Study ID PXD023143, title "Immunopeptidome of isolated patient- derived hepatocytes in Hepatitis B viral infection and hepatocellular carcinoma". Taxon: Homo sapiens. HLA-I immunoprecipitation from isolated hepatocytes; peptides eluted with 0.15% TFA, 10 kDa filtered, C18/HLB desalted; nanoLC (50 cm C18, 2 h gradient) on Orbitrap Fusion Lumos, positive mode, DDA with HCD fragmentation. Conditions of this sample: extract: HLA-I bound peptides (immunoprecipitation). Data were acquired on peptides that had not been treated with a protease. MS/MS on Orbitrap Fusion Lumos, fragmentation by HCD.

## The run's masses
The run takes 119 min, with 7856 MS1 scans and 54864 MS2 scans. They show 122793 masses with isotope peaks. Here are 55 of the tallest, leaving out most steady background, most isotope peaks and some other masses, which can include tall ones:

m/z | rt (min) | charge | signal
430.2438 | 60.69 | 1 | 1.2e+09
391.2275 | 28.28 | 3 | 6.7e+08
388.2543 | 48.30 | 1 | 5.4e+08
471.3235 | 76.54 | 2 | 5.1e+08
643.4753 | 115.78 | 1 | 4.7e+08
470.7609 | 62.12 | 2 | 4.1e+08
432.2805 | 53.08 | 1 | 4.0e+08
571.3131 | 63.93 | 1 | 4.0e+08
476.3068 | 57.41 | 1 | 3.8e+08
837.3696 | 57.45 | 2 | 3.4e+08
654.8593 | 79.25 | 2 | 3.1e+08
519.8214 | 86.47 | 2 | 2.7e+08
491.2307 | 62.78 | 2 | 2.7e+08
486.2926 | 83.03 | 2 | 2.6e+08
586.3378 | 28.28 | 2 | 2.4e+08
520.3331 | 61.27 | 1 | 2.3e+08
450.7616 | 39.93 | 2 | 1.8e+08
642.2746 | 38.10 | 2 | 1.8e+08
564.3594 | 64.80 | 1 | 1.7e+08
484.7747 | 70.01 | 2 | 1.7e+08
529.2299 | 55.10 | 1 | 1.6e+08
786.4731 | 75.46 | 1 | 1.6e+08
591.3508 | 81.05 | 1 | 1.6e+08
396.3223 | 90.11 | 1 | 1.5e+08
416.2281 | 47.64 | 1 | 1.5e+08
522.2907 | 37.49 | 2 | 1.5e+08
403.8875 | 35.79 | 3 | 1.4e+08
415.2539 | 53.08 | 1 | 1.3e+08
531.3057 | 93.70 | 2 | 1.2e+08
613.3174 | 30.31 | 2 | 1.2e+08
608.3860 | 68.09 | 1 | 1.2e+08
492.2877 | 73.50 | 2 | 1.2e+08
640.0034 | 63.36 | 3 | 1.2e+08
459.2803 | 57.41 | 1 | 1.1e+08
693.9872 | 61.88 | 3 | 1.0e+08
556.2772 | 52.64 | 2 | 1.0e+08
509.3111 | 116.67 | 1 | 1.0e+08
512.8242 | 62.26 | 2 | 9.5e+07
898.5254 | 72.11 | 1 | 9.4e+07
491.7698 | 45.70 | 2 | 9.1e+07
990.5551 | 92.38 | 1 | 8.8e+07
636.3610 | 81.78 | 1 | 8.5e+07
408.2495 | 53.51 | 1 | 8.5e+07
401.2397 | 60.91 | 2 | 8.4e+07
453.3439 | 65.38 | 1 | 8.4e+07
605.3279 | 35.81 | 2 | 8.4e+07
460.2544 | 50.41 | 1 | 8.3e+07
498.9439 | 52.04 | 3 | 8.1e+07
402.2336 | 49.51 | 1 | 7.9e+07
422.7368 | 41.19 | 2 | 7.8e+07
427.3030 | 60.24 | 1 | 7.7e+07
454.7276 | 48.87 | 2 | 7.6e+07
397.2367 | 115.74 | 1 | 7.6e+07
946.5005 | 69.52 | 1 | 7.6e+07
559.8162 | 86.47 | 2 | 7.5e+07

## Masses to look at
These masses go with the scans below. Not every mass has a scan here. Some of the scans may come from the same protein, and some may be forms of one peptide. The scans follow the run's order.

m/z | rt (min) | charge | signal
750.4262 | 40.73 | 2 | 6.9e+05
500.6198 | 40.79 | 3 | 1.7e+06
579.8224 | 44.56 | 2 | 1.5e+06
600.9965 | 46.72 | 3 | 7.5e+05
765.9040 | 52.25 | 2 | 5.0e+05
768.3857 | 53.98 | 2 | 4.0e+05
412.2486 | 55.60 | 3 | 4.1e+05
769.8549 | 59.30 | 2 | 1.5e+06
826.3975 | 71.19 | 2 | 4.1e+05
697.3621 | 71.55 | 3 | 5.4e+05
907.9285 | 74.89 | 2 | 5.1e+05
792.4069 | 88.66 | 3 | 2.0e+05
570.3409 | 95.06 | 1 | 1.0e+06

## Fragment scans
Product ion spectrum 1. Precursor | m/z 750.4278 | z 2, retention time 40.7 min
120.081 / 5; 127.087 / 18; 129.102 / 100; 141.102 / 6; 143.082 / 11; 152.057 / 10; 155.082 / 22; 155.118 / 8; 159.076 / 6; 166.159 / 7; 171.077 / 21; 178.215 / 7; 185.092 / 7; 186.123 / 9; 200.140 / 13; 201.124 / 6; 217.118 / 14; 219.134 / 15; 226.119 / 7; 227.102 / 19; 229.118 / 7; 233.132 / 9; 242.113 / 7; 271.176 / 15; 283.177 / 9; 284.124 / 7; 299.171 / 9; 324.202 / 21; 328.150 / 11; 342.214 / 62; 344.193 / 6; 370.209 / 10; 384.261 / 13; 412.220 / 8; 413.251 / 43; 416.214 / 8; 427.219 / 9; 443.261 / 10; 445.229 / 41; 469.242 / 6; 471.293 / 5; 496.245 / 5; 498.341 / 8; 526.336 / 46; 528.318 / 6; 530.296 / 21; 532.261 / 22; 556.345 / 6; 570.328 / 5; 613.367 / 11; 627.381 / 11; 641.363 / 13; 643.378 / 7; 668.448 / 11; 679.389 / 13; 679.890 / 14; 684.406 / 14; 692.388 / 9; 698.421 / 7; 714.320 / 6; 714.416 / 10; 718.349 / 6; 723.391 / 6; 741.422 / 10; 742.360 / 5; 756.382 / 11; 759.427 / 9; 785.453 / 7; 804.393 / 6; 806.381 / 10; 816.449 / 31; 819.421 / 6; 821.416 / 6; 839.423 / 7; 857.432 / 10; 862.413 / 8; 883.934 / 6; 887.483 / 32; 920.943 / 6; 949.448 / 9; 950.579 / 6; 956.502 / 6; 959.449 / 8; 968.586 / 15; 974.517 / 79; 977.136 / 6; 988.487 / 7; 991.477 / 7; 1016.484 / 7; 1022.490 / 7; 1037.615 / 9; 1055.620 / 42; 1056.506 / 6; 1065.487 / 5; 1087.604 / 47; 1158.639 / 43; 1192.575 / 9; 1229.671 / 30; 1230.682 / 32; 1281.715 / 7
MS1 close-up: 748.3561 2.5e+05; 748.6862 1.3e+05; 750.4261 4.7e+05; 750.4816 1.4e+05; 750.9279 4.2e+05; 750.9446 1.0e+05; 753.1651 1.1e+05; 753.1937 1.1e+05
Fragment assignments:
| m/z | ion |
|---|---|
| 143.082 | b2 |
| 159.076 | int(SA) |
| 185.092 | int(SP) |
| 186.123 | int(GK) |
| 200.140 | int(AK) |
| 201.124 | y2-H2O |
| 219.134 | y2 |
| 227.102 | int(PE) |
| 271.176 | b3 |
| 324.202 | b4-H2O |
| 328.150 | int(PET) |
| 342.214 | b4 |
| 344.193 | int(SAGK) |
| 384.261 | int(KAAL) |
| 413.251 | b5 |
| 427.219 | y4-H2O |
| 445.229 | y4 |
| 498.341 | a6 |
| 526.336 | b6 |
| 528.318 | b12²⁺ |
| 532.261 | y5 |
| 613.367 | b7 |
| 641.363 | b14²⁺ |
| 679.389 | y14²⁺ |
| 679.890 | y14²⁺ isotope |
| 684.406 | b8 |
| 741.422 | b9 |
| 759.427 | y7 |
| 816.449 | y8 |
| 887.483 | y9 |
| 950.579 | b11-H2O |
| 956.502 | y10-H2O |
| 968.586 | b11 |
| 974.517 | y10 |
| 1037.615 | b12-H2O |
| 1055.620 | b12 |
| 1087.604 | y11 |
| 1158.639 | y12 |
| 1229.671 | y13 |
| 1230.682 | y13 isotope |
| 1281.715 | b14 |
Best candidate: AAKAALSAGKVSPETV, 0.99

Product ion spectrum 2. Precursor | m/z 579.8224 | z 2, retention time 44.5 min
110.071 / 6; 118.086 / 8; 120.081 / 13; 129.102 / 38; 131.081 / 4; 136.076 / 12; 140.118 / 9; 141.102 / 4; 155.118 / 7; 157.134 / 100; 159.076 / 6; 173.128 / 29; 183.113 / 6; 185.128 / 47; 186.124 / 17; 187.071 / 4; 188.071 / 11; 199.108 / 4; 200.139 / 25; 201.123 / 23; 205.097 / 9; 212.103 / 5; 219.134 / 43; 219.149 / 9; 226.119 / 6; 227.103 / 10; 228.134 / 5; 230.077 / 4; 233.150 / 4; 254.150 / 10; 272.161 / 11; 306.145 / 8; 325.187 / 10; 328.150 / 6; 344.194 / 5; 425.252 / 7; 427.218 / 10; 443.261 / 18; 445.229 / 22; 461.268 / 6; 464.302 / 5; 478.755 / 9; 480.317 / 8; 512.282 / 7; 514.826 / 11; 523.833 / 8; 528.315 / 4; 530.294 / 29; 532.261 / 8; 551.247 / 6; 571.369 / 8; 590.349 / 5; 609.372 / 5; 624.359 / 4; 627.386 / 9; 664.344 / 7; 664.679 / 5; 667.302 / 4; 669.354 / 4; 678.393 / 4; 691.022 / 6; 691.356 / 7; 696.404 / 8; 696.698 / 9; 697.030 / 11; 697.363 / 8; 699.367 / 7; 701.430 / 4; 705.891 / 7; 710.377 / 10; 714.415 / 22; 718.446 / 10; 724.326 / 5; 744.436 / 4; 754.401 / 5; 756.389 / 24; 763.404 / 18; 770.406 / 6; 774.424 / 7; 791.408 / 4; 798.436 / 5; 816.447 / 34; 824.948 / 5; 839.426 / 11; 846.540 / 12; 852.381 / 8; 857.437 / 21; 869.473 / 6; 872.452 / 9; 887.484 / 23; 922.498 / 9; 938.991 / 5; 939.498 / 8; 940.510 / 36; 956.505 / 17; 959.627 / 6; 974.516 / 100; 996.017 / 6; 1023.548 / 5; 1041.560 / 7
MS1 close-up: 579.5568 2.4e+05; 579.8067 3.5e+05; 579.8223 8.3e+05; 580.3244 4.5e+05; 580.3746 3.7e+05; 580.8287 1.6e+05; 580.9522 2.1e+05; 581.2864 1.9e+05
Relative to scan 1, the neutral mass is about 341.21 Da lighter. Recurring here: scan 1's y2, y4, y5, y8, y9 and y10. Moved by the same mass: scan 1's b6 to 185.128 (b2 here), b7 to 272.161 (b3 here), b11 to 627.386 (b7 here), b12 to 714.415 (b8 here), b14 to 940.510 (b10 here).
Fragment assignments:
| m/z | ion |
|---|---|
| 118.086 | y1 |
| 131.081 | int(SA-CO) |
| 157.134 | a2 |
| 159.076 | int(SA) |
| 185.128 | b2 |
| 186.124 | int(GK) |
| 199.108 | int(PE-CO) |
| 201.123 | y2-H2O |
| 219.134 | y2 |
| 227.103 | int(PE) |
| 254.150 | b3-H2O |
| 272.161 | b3 |
| 325.187 | b4-H2O |
| 328.150 | int(PET) |
| 344.194 | int(SAGK) |
| 427.218 | y4-H2O |
| 445.229 | y4 |
| 478.755 | y10-H2O²⁺ |
| 512.282 | b11-H2O²⁺ |
| 528.315 | b6 |
| 532.261 | y5 |
| 609.372 | b7-H2O |
| 627.386 | b7 |
| 696.404 | b8-H2O |
| 714.415 | b8 |
| 798.436 | y8-H2O |
| 816.447 | y8 |
| 869.473 | y9-H2O |
| 887.484 | y9 |
| 922.498 | b10-H2O |
| 940.510 | b10 |
| 956.505 | y10-H2O |
| 974.516 | y10 |
| 1023.548 | b11-H2O |
| 1041.560 | b11 |
Best candidate: ALSAGKVSPETV, 0.99
Likely co-fragmented peptide: SLIKKGKATTI, charge 2, m/z 580.37; its peaks: y2 233.150, y6 590.349, y7 718.446, y8 846.540, y9 959.627

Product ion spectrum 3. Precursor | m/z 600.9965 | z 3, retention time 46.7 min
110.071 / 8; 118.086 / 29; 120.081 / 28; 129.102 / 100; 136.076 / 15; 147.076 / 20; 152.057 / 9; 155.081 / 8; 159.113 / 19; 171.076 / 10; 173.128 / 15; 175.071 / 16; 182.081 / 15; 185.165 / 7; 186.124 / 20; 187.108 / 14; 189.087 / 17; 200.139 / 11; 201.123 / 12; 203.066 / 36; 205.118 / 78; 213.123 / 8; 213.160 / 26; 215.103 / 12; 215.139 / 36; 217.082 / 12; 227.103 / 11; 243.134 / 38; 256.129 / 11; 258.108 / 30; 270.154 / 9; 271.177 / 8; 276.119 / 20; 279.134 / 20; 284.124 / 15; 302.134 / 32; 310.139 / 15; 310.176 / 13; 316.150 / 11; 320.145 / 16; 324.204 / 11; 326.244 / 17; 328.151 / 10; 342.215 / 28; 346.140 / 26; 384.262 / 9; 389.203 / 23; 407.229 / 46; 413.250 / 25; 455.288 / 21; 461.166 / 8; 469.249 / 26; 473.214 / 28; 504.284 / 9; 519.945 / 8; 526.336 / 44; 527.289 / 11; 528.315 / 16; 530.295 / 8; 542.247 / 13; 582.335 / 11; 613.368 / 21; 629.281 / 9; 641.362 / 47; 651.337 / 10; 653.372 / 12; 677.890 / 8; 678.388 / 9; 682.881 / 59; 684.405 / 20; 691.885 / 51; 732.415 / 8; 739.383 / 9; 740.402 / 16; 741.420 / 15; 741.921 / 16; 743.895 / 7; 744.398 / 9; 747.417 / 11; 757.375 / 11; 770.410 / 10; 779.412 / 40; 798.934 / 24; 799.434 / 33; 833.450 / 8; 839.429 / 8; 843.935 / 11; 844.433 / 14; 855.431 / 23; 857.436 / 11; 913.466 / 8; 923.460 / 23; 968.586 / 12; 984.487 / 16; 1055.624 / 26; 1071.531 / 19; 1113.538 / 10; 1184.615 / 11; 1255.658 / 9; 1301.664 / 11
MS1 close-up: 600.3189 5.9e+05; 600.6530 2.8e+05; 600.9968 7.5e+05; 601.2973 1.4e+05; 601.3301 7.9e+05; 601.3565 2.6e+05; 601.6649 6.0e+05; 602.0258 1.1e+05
Against scan 1, this peptide measures about 301.13 Da heavier. The peaks in common include that scan's b6, b7, b8, b9, b11, b12, b12²⁺ and b14²⁺.
Fragment assignments:
| m/z | ion |
|---|---|
| 118.086 | y1 |
| 187.108 | y2-H2O |
| 205.118 | y2 |
| 271.177 | b3 |
| 302.134 | y3-H2O |
| 310.139 | int(PET-H2O) |
| 316.150 | int(TVD) |
| 320.145 | y3 |
| 324.204 | b4-H2O |
| 328.151 | int(PET) |
| 342.215 | b4 |
| 384.262 | int(KAAL) |
| 413.250 | b5 |
| 526.336 | b6 |
| 528.315 | b12²⁺ |
| 542.247 | int(PETVD) |
| 613.368 | b7 |
| 629.281 | int(PETVDS) |
| 641.362 | b14²⁺ |
| 682.881 | b15-H2O²⁺ |
| 684.405 | b8 |
| 691.885 | b15²⁺ |
| 732.415 | b16-H2O²⁺ |
| 741.420 | b9 |
| 798.934 | b17²⁺ |
| 799.434 | b17²⁺ isotope |
| 833.450 | b18-H2O²⁺ |
| 968.586 | b11 |
| 1055.624 | b12 |
Best candidate: AAKAALSAGKVSPETVDSV, 0.99

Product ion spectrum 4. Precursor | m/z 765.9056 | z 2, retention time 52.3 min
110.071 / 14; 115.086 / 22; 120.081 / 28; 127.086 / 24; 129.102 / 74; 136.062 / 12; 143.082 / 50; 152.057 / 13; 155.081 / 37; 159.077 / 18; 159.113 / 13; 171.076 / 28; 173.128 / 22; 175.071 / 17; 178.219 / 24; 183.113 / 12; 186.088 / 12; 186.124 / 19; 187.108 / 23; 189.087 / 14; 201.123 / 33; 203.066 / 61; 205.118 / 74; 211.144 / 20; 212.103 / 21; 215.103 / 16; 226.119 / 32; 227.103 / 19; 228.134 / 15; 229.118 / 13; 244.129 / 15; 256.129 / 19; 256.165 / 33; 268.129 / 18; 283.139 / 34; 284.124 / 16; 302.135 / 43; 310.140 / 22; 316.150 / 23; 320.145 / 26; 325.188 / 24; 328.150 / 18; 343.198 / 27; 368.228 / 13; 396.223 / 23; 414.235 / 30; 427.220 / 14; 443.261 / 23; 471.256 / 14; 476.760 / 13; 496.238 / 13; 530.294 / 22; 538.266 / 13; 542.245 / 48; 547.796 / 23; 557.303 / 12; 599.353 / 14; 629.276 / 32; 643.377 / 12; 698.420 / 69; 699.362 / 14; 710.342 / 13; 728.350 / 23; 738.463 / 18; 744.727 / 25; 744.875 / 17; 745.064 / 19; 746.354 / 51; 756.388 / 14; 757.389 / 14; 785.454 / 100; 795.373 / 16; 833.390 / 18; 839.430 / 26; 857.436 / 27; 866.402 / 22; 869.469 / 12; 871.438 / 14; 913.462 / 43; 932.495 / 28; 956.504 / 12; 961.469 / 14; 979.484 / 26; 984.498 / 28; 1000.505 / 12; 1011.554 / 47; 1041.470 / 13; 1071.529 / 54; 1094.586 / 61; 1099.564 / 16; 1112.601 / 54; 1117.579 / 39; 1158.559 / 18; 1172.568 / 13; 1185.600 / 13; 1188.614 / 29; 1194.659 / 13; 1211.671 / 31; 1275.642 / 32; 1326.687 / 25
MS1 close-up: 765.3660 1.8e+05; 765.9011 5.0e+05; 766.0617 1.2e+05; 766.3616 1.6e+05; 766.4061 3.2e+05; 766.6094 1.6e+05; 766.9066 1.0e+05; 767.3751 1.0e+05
Compared with scan 3, this peptide measures about 270.17 Da lighter. The peaks in common include that scan's y2 and y3. Moved by the same mass: scan 3's b5 to 143.082 (b2 here), b6 to 256.165 (b3 here), b7 to 343.198 (b4 here), b8 to 414.235 (b5 here), b9 to 471.256 (b6 here).
Fragment assignments:
| m/z | ion |
|---|---|
| 115.086 | a2 |
| 143.082 | b2 |
| 159.077 | int(SA) |
| 173.128 | int(LS-CO) |
| 175.071 | int(DS-CO) |
| 183.113 | int(LS-H2O) |
| 186.124 | int(GK) |
| 187.108 | y2-H2O |
| 201.123 | int(LS) |
| 203.066 | int(DS) |
| 205.118 | y2 |
| 215.103 | int(VD) |
| 227.103 | int(PE) |
| 256.165 | b3 |
| 302.135 | y3-H2O |
| 310.140 | int(PET-H2O) |
| 316.150 | int(TVD) |
| 320.145 | y3 |
| 325.188 | b4-H2O |
| 328.150 | int(PET) |
| 343.198 | b4 |
| 396.223 | b5-H2O |
| 414.235 | b5 |
| 427.220 | int(PETV) |
| 443.261 | a6 |
| 471.256 | b6 |
| 542.245 | int(PETVD) |
| 547.796 | b12-H2O²⁺ |
| 599.353 | b7 |
| 629.276 | int(PETVDS) |
| 698.420 | b8 |
| 728.350 | y7-H2O |
| 746.354 | y7 |
| 757.389 | precursor-NH3²⁺ |
| 785.454 | b9 |
| 833.390 | y8 |
| 1011.554 | b11 |
| 1094.586 | b12-H2O |
| 1099.564 | y11-H2O |
| 1112.601 | b12 |
| 1117.579 | y11 |
| 1188.614 | y12 |
| 1211.671 | b13 |
| 1275.642 | y13 |
| 1326.687 | b14 |
Best candidate: AALSAGKVSPETVDSV, 0.99

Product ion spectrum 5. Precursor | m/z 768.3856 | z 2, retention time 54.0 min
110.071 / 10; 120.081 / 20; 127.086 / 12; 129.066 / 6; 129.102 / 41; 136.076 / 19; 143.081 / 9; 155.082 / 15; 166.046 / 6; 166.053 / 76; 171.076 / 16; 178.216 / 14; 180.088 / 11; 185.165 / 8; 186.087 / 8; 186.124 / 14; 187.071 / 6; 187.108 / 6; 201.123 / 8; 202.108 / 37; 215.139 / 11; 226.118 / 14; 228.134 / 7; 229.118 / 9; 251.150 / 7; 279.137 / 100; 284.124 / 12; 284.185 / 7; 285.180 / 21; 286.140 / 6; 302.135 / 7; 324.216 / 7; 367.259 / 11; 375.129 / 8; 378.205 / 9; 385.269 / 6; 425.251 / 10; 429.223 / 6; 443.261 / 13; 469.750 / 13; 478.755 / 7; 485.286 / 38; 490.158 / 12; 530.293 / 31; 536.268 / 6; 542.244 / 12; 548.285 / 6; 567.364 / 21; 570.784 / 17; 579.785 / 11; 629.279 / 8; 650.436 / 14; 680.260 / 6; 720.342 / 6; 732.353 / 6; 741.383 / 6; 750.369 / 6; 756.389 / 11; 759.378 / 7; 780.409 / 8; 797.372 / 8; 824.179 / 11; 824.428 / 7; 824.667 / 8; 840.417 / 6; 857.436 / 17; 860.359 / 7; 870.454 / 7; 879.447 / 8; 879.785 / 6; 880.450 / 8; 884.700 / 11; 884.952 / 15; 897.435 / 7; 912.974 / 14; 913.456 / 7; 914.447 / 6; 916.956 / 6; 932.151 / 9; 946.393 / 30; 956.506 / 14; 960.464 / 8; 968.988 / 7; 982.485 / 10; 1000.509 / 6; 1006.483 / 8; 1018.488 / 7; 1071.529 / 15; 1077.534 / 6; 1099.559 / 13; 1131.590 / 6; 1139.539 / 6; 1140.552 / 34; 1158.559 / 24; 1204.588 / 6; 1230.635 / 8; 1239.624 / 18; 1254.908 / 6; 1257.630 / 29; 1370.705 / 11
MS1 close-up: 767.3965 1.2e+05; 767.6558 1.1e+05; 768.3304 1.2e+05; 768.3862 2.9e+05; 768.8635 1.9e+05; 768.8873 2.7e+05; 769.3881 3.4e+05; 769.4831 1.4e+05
Fragment assignments:
| m/z | ion |
|---|---|
| 166.053 | y1 |
| 215.139 | y2-CH4SO |
| 279.137 | y2 |
| 284.124 | int(VDS-H2O) |
| 302.135 | int(VDS) |
| 378.205 | y3 |
| 425.251 | b5-H2O |
| 429.223 | b9²⁺ |
| 443.261 | b5 |
| 469.750 | b10-H2O²⁺ |
| 478.755 | b10²⁺ |
| 530.293 | b6 |
| 536.268 | b11²⁺ |
| 542.244 | int(PETVD) |
| 570.784 | b12-H2O²⁺ |
| 579.785 | b12²⁺ |
| 629.279 | int(PETVDS) |
| 756.389 | b8 |
| 759.378 | precursor-H2O²⁺ |
| 840.417 | b9-NH3 |
| 857.436 | b9 |
| 956.506 | b10 |
| 1006.483 | y9 |
| 1071.529 | b11 |
| 1140.552 | b12-H2O |
| 1158.559 | b12 |
| 1239.624 | b13-H2O |
| 1257.630 | b13 |
| 1370.705 | b14 |
Best candidate: SAGKVSPETVDSVIM(+15.99), 0.99

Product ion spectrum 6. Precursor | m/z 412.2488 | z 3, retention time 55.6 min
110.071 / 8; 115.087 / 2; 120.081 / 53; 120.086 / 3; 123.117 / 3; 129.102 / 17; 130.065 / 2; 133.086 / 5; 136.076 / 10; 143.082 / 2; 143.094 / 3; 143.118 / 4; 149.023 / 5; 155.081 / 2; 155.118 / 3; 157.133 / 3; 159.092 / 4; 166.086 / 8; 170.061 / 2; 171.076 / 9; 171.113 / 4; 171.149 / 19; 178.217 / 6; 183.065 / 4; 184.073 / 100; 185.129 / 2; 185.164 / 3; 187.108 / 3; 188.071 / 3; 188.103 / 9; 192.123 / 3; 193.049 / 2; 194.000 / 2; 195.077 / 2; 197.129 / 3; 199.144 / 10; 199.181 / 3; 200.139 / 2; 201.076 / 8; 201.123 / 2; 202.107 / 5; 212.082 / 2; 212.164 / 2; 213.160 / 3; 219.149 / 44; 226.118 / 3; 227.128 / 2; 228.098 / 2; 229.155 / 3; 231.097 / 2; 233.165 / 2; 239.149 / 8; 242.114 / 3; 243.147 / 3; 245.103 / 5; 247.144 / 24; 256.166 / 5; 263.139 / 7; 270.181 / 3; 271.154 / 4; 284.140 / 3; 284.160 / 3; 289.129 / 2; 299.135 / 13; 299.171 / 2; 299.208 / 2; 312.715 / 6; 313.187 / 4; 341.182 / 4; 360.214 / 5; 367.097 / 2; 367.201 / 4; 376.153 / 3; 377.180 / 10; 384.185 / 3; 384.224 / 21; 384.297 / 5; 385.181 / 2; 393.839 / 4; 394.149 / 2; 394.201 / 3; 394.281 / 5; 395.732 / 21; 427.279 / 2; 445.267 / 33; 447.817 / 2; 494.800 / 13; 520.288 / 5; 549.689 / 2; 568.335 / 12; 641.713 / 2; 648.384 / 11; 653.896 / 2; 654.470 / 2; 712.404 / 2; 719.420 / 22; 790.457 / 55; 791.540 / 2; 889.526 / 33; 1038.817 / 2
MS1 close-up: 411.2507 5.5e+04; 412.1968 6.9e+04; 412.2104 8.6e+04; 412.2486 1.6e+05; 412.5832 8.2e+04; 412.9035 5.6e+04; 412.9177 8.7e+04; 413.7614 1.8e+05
Fragment assignments:
| m/z | ion |
|---|---|
| 115.087 | int(AA-CO) |
| 120.081 | imm(F) |
| 143.082 | int(AA) |
| 143.118 | int(VA-CO) |
| 166.086 | y1 |
| 171.113 | int(VA) |
| 171.149 | int(VV-CO) |
| 199.144 | int(VV) |
| 200.139 | int(AK) |
| 219.149 | a2 |
| 247.144 | b2 |
| 263.139 | y2 |
| 270.181 | int(VVA) |
| 360.214 | y6²⁺ |
| 395.732 | y7²⁺ |
| 427.279 | int(AAKR) |
| 445.267 | y8²⁺ |
| 494.800 | y9²⁺ |
| 520.288 | y4 |
| 568.335 | y10²⁺ |
| 648.384 | y5 |
| 719.420 | y6 |
| 790.457 | y7 |
| 889.526 | y8 |
Best candidate: VFVVAAKRTPF, 0.99

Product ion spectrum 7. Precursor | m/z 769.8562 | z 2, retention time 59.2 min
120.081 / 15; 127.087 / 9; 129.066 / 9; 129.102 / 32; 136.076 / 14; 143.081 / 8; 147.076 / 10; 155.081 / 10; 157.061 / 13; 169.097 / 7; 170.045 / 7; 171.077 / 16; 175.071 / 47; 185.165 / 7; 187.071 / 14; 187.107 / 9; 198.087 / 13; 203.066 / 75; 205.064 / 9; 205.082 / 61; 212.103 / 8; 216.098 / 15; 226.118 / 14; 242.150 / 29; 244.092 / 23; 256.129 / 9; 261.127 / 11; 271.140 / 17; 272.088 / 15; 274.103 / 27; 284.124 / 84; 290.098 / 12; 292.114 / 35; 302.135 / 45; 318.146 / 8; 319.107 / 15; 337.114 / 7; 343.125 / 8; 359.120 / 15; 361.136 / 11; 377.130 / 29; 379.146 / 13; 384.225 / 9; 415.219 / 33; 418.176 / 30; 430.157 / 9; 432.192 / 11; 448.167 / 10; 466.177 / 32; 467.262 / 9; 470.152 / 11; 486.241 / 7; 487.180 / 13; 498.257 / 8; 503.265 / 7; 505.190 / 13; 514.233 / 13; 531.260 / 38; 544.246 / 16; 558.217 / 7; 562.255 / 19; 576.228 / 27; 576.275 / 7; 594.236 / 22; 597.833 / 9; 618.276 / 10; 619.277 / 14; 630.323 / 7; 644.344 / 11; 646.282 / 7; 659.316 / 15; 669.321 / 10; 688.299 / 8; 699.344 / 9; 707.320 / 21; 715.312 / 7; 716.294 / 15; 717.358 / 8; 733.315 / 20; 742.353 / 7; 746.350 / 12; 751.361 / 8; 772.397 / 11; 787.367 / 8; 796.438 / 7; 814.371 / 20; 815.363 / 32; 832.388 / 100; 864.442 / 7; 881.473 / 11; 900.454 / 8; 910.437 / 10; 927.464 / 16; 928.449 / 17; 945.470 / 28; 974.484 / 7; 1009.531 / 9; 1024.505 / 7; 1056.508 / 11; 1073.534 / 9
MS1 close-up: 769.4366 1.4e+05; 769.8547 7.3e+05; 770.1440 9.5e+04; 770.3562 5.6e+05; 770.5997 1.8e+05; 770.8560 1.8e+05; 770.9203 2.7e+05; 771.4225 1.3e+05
Fragment assignments:
| m/z | ion |
|---|---|
| 169.097 | int(SV-H2O) |
| 175.071 | a2 |
| 187.071 | y2-H2O |
| 187.107 | int(SV) |
| 198.087 | int(QS-H2O) |
| 203.066 | b2 |
| 205.064 | int(M(+15.99)G) |
| 205.082 | y2 |
| 216.098 | int(QS) |
| 242.150 | int(LQ) |
| 261.127 | int(IM(+15.99)) |
| 271.140 | int(GNV) |
| 272.088 | int(SSD-H2O) |
| 274.103 | y3-H2O |
| 284.124 | b3-H2O |
| 290.098 | int(SSD) |
| 292.114 | y3 |
| 302.135 | b3 |
| 318.146 | int(IM(+15.99)G) |
| 319.107 | int(M(+15.99)GN) |
| 361.136 | y4-H2O |
| 377.130 | int(SSSD) |
| 379.146 | y4 |
| 384.225 | int(GNVL) |
| 415.219 | b4 |
| 418.176 | int(M(+15.99)GNV) |
| 432.192 | int(IM(+15.99)GN) |
| 448.167 | y5-H2O |
| 466.177 | y5 |
| 498.257 | b5-CH4SO |
| 544.246 | b5-H2O |
| 562.255 | b5 |
| 576.228 | y6-H2O |
| 594.236 | y6 |
| 619.277 | b6 |
| 669.321 | b7-CH4SO |
| 707.320 | y7 |
| 715.312 | b7-H2O |
| 716.294 | b7-NH3 |
| 733.315 | b7 |
| 814.371 | b8-H2O |
| 815.363 | b8-NH3 |
| 832.388 | b8 |
| 881.473 | b9-CH4SO |
| 927.464 | b9-H2O |
| 928.449 | b9-NH3 |
| 945.470 | b9 |
| 1009.531 | b10-CH4SO |
| 1056.508 | b10-NH3 |
| 1073.534 | b10 |
Best candidate: DSVIM(+15.99)GNVLQSSSDA, 0.99

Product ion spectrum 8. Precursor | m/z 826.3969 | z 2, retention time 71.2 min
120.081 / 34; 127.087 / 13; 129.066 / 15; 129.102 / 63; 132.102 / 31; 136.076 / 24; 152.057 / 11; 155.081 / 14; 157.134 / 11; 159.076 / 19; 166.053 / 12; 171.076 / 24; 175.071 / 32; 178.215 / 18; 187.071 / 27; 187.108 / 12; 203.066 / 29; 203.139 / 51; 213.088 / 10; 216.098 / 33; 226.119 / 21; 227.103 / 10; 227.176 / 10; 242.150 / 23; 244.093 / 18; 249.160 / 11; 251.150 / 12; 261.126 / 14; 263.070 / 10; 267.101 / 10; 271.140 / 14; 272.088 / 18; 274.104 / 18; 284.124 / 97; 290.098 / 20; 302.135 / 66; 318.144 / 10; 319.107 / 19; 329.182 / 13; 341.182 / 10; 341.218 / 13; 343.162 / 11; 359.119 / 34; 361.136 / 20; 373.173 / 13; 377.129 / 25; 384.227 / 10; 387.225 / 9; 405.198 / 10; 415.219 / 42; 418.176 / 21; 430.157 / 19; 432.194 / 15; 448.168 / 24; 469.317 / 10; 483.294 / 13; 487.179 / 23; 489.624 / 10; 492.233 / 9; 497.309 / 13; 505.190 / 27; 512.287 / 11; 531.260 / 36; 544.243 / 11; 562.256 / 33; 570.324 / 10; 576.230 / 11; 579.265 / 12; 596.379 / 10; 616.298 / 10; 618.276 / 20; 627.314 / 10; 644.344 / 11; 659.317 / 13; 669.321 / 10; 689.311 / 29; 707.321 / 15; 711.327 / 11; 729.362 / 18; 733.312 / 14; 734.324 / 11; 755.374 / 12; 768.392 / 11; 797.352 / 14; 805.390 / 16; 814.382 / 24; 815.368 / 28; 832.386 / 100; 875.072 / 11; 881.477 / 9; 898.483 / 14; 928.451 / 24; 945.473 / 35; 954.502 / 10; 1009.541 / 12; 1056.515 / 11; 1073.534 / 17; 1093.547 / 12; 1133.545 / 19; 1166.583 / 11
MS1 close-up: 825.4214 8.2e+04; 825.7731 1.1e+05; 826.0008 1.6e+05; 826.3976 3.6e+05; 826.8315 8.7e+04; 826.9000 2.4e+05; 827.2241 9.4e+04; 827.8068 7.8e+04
Compared with scan 7, this peptide measures about 113.08 Da heavier. Shared peaks include scan 7's b2, b3, b4, b5, b7, b8, b9 and b10. Moved by the same mass: scan 7's y3 to 405.198 (y4 here), y4 to 492.233 (y5 here), y5 to 579.265 (y6 here), y6 to 707.321 (y7 here).
Fragment assignments:
| m/z | ion |
|---|---|
| 132.102 | y1 |
| 175.071 | a2 |
| 203.066 | b2 |
| 203.139 | y2 |
| 271.140 | int(GNV) |
| 272.088 | int(SSD-H2O) |
| 274.104 | int(SDA) |
| 284.124 | b3-H2O |
| 290.098 | int(SSD) |
| 302.135 | b3 |
| 319.107 | int(M(+15.99)GN) |
| 329.182 | int(LQS) |
| 341.218 | int(VLQ) |
| 361.136 | int(SSDA) |
| 377.129 | int(SSSD) |
| 384.227 | int(GNVL) |
| 387.225 | a4 |
| 405.198 | y4 |
| 415.219 | b4 |
| 418.176 | int(M(+15.99)GNV) |
| 432.194 | int(IM(+15.99)GN) |
| 492.233 | y5 |
| 544.243 | b5-H2O |
| 562.256 | b5 |
| 579.265 | y6 |
| 669.321 | b7-CH4SO |
| 689.311 | y7-H2O |
| 707.321 | y7 |
| 733.312 | b7 |
| 768.392 | b8-CH4SO |
| 814.382 | b8-H2O |
| 815.368 | b8-NH3 |
| 832.386 | b8 |
| 881.477 | b9-CH4SO |
| 928.451 | b9-NH3 |
| 945.473 | b9 |
| 1073.534 | b10 |
Best candidate: DSVIM(+15.99)GNVLQSSSDAI, 0.99

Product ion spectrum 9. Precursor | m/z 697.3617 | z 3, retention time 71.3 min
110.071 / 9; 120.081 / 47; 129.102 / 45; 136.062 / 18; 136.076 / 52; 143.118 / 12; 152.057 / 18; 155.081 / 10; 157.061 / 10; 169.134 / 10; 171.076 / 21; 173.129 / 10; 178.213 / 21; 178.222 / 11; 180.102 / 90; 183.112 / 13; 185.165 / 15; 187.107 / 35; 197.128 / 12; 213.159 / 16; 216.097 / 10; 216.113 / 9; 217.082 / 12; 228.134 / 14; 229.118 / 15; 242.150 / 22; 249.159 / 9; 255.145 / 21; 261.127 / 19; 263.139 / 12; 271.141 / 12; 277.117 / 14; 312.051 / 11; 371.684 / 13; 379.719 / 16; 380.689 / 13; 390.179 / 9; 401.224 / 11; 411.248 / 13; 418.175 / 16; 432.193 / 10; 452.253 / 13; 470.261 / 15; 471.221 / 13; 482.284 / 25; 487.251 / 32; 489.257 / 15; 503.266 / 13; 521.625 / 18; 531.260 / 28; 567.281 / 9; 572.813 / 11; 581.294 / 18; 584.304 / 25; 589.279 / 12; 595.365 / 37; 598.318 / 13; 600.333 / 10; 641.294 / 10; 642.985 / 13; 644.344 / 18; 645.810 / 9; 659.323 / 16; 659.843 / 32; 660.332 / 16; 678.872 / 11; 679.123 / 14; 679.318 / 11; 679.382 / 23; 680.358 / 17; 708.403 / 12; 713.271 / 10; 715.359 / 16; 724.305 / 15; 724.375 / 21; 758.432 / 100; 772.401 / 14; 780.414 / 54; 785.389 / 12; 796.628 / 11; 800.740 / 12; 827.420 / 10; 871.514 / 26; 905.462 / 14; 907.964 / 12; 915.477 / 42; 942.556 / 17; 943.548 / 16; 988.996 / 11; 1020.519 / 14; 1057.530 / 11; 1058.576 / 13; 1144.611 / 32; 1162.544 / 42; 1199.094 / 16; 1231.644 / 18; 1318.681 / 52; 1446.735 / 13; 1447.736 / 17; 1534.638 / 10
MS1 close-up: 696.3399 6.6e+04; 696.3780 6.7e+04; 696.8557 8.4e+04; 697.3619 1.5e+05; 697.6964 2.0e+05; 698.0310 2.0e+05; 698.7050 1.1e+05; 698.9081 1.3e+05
Fragment assignments:
| m/z | ion |
|---|---|
| 110.071 | imm(H) |
| 136.076 | imm(Y) |
| 197.128 | b2-CH4SO |
| 255.145 | y2 |
| 261.127 | b2 |
| 271.141 | int(GNV) |
| 379.719 | y6²⁺ |
| 411.248 | y3 |
| 418.175 | int(M(+15.99)GNV) |
| 432.193 | b4 |
| 482.284 | y4 |
| 503.266 | a5 |
| 531.260 | b5 |
| 572.813 | y10²⁺ |
| 595.365 | y5 |
| 644.344 | b6 |
| 659.843 | y12²⁺ |
| 708.403 | b7-CH4SO |
| 715.359 | y13-NH3²⁺ |
| 758.432 | y6 |
| 772.401 | b7 |
| 780.414 | y14²⁺ |
| 871.514 | y7 |
| 915.477 | y17²⁺ |
| 942.556 | y8 |
| 988.996 | y18²⁺ |
| 1144.611 | y10 |
| 1231.644 | y11 |
| 1318.681 | y12 |
| 1446.735 | y13 |
| 1447.736 | y13 isotope |
Best candidate: IM(+15.99)GNVLQSSSDAIYLARHV, 0.99

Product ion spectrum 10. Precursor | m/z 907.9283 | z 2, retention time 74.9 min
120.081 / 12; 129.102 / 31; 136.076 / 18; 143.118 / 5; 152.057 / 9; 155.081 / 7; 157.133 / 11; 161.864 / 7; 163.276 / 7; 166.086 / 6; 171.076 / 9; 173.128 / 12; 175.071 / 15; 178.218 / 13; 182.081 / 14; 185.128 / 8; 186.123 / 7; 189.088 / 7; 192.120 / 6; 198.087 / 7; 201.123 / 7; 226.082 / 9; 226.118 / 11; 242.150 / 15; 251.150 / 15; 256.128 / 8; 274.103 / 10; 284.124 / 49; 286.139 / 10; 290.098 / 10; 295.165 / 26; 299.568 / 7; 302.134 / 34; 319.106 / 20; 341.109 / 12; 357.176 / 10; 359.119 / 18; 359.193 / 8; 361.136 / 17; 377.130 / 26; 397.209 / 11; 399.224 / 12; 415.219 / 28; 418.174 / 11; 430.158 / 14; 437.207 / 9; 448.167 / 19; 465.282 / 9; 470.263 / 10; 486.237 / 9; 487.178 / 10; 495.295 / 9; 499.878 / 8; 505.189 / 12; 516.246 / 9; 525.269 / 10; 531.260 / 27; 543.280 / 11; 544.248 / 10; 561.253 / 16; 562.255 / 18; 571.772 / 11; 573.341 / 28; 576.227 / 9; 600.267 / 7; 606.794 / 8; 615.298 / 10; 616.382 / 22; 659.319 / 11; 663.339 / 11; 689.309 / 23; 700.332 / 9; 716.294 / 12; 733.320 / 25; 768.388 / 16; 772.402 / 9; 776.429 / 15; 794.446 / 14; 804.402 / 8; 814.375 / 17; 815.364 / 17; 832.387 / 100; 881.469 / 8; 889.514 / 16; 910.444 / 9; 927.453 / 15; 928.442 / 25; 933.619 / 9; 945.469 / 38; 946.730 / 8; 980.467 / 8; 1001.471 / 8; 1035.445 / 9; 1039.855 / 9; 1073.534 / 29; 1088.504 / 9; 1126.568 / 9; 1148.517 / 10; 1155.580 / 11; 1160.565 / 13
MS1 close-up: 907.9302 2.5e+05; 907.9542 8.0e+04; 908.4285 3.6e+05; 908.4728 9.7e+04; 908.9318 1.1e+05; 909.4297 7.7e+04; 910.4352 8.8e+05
Against scan 8, the neutral mass is about 163.06 Da heavier. The peaks in common include that scan's b3, b4, b5, b7, b8, b9 and b10. Shifted by that mass: that scan's y1 to 295.165 (y2 here).
Fragment assignments:
| m/z | ion |
|---|---|
| 136.076 | imm(Y) |
| 175.071 | a2 |
| 182.081 | y1 |
| 274.103 | int(SDA) |
| 284.124 | b3-H2O |
| 290.098 | int(SSD) |
| 295.165 | y2 |
| 302.134 | b3 |
| 319.106 | int(M(+15.99)GN) |
| 361.136 | int(SSDA) |
| 377.130 | int(SSSD) |
| 397.209 | b4-H2O |
| 415.219 | b4 |
| 418.174 | int(M(+15.99)GNV) |
| 544.248 | b5-H2O |
| 562.255 | b5 |
| 716.294 | b7-NH3 |
| 733.320 | b7 |
| 768.388 | b8-CH4SO |
| 814.375 | b8-H2O |
| 815.364 | b8-NH3 |
| 832.387 | b8 |
| 881.469 | b9-CH4SO |
| 927.453 | b9-H2O |
| 928.442 | b9-NH3 |
| 945.469 | b9 |
| 1073.534 | b10 |
| 1160.565 | b11 |
Best candidate: DSVIM(+15.99)GNVLQSSSDAIY, 0.99

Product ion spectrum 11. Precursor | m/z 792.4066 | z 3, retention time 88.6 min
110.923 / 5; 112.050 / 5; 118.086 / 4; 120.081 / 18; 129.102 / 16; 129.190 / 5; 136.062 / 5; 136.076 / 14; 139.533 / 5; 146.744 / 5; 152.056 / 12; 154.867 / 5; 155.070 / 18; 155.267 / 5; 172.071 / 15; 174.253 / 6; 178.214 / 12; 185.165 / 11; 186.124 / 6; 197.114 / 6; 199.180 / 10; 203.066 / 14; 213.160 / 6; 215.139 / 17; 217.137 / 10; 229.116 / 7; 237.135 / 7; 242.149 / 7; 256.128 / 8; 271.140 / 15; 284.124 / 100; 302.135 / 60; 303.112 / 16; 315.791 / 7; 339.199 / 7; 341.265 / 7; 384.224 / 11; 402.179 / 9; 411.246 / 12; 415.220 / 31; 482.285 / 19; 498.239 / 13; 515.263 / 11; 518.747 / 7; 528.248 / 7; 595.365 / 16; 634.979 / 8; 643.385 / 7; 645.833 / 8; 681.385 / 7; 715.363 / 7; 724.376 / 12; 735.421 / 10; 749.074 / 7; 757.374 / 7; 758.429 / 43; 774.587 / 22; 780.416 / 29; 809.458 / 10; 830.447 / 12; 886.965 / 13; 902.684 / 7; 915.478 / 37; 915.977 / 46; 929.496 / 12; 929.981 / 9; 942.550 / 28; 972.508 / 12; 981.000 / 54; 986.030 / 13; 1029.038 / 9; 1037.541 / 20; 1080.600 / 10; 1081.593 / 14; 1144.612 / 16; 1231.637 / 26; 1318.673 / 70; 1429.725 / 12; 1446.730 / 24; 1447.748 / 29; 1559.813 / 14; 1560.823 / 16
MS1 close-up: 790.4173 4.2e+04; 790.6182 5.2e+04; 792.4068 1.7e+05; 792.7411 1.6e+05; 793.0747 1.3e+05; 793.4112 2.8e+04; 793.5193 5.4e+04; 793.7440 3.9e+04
Compared with scan 9, the neutral mass is about 285.13 Da heavier. The peaks in common include that scan's y6, y8, y10, y11, y12, y13, y14²⁺ and y17²⁺.
Fragment assignments:
| m/z | ion |
|---|---|
| 118.086 | y1 |
| 136.076 | imm(Y) |
| 172.071 | int(GN) |
| 185.165 | int(VI-CO) |
| 203.066 | b2 |
| 213.160 | int(VI) |
| 237.135 | y2-H2O |
| 242.149 | int(LQ) |
| 271.140 | int(GNV) |
| 284.124 | b3-H2O |
| 302.135 | b3 |
| 303.112 | int(MGN) |
| 384.224 | int(GNVL) |
| 402.179 | int(MGNV) |
| 411.246 | y3 |
| 415.220 | b4 |
| 482.285 | y4 |
| 528.248 | b5-H2O |
| 595.365 | y5 |
| 715.363 | y13-NH3²⁺ |
| 758.429 | y6 |
| 780.416 | y14²⁺ |
| 886.965 | y16²⁺ |
| 915.478 | y17²⁺ |
| 915.977 | y17²⁺ isotope |
| 942.550 | y8 |
| 981.000 | y18²⁺ |
| 1037.541 | y19²⁺ |
| 1144.612 | y10 |
| 1231.637 | y11 |
| 1318.673 | y12 |
| 1446.730 | y13 |
| 1559.813 | y14 |
| 1560.823 | y14 isotope |
Best candidate: DSVIMGNVLQSSSDAIYLARHV, 0.99

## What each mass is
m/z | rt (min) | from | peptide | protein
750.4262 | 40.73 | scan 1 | AAKAALSAGKVSPETV | ACAA2
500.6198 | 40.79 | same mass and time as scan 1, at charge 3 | AAKAALSAGKVSPETV | ACAA2
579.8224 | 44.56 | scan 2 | ALSAGKVSPETV | ACAA2
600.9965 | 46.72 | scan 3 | AAKAALSAGKVSPETVDSV | ACAA2
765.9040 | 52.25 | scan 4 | AALSAGKVSPETVDSV | ACAA2
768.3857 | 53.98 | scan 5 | SAGKVSPETVDSVIM(+15.99) | ACAA2
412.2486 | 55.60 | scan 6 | VFVVAAKRTPF | ACAA2
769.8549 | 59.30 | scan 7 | DSVIM(+15.99)GNVLQSSSDA | ACAA2
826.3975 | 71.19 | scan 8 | DSVIM(+15.99)GNVLQSSSDAI | ACAA2
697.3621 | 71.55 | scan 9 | IM(+15.99)GNVLQSSSDAIYLARHV | ACAA2
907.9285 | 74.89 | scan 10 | DSVIM(+15.99)GNVLQSSSDAIY | ACAA2
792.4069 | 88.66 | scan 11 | DSVIMGNVLQSSSDAIYLARHV | ACAA2
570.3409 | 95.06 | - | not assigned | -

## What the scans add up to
- Scans 1, 2, 3, 4, 5, 6, 7, 8, 9, 10 and 11: 11 peptides of 3-ketoacyl-CoA thiolase, mitochondrial (ACAA2, P42765). These scans cover residues 7-17 and 36-73 of its 397 residues.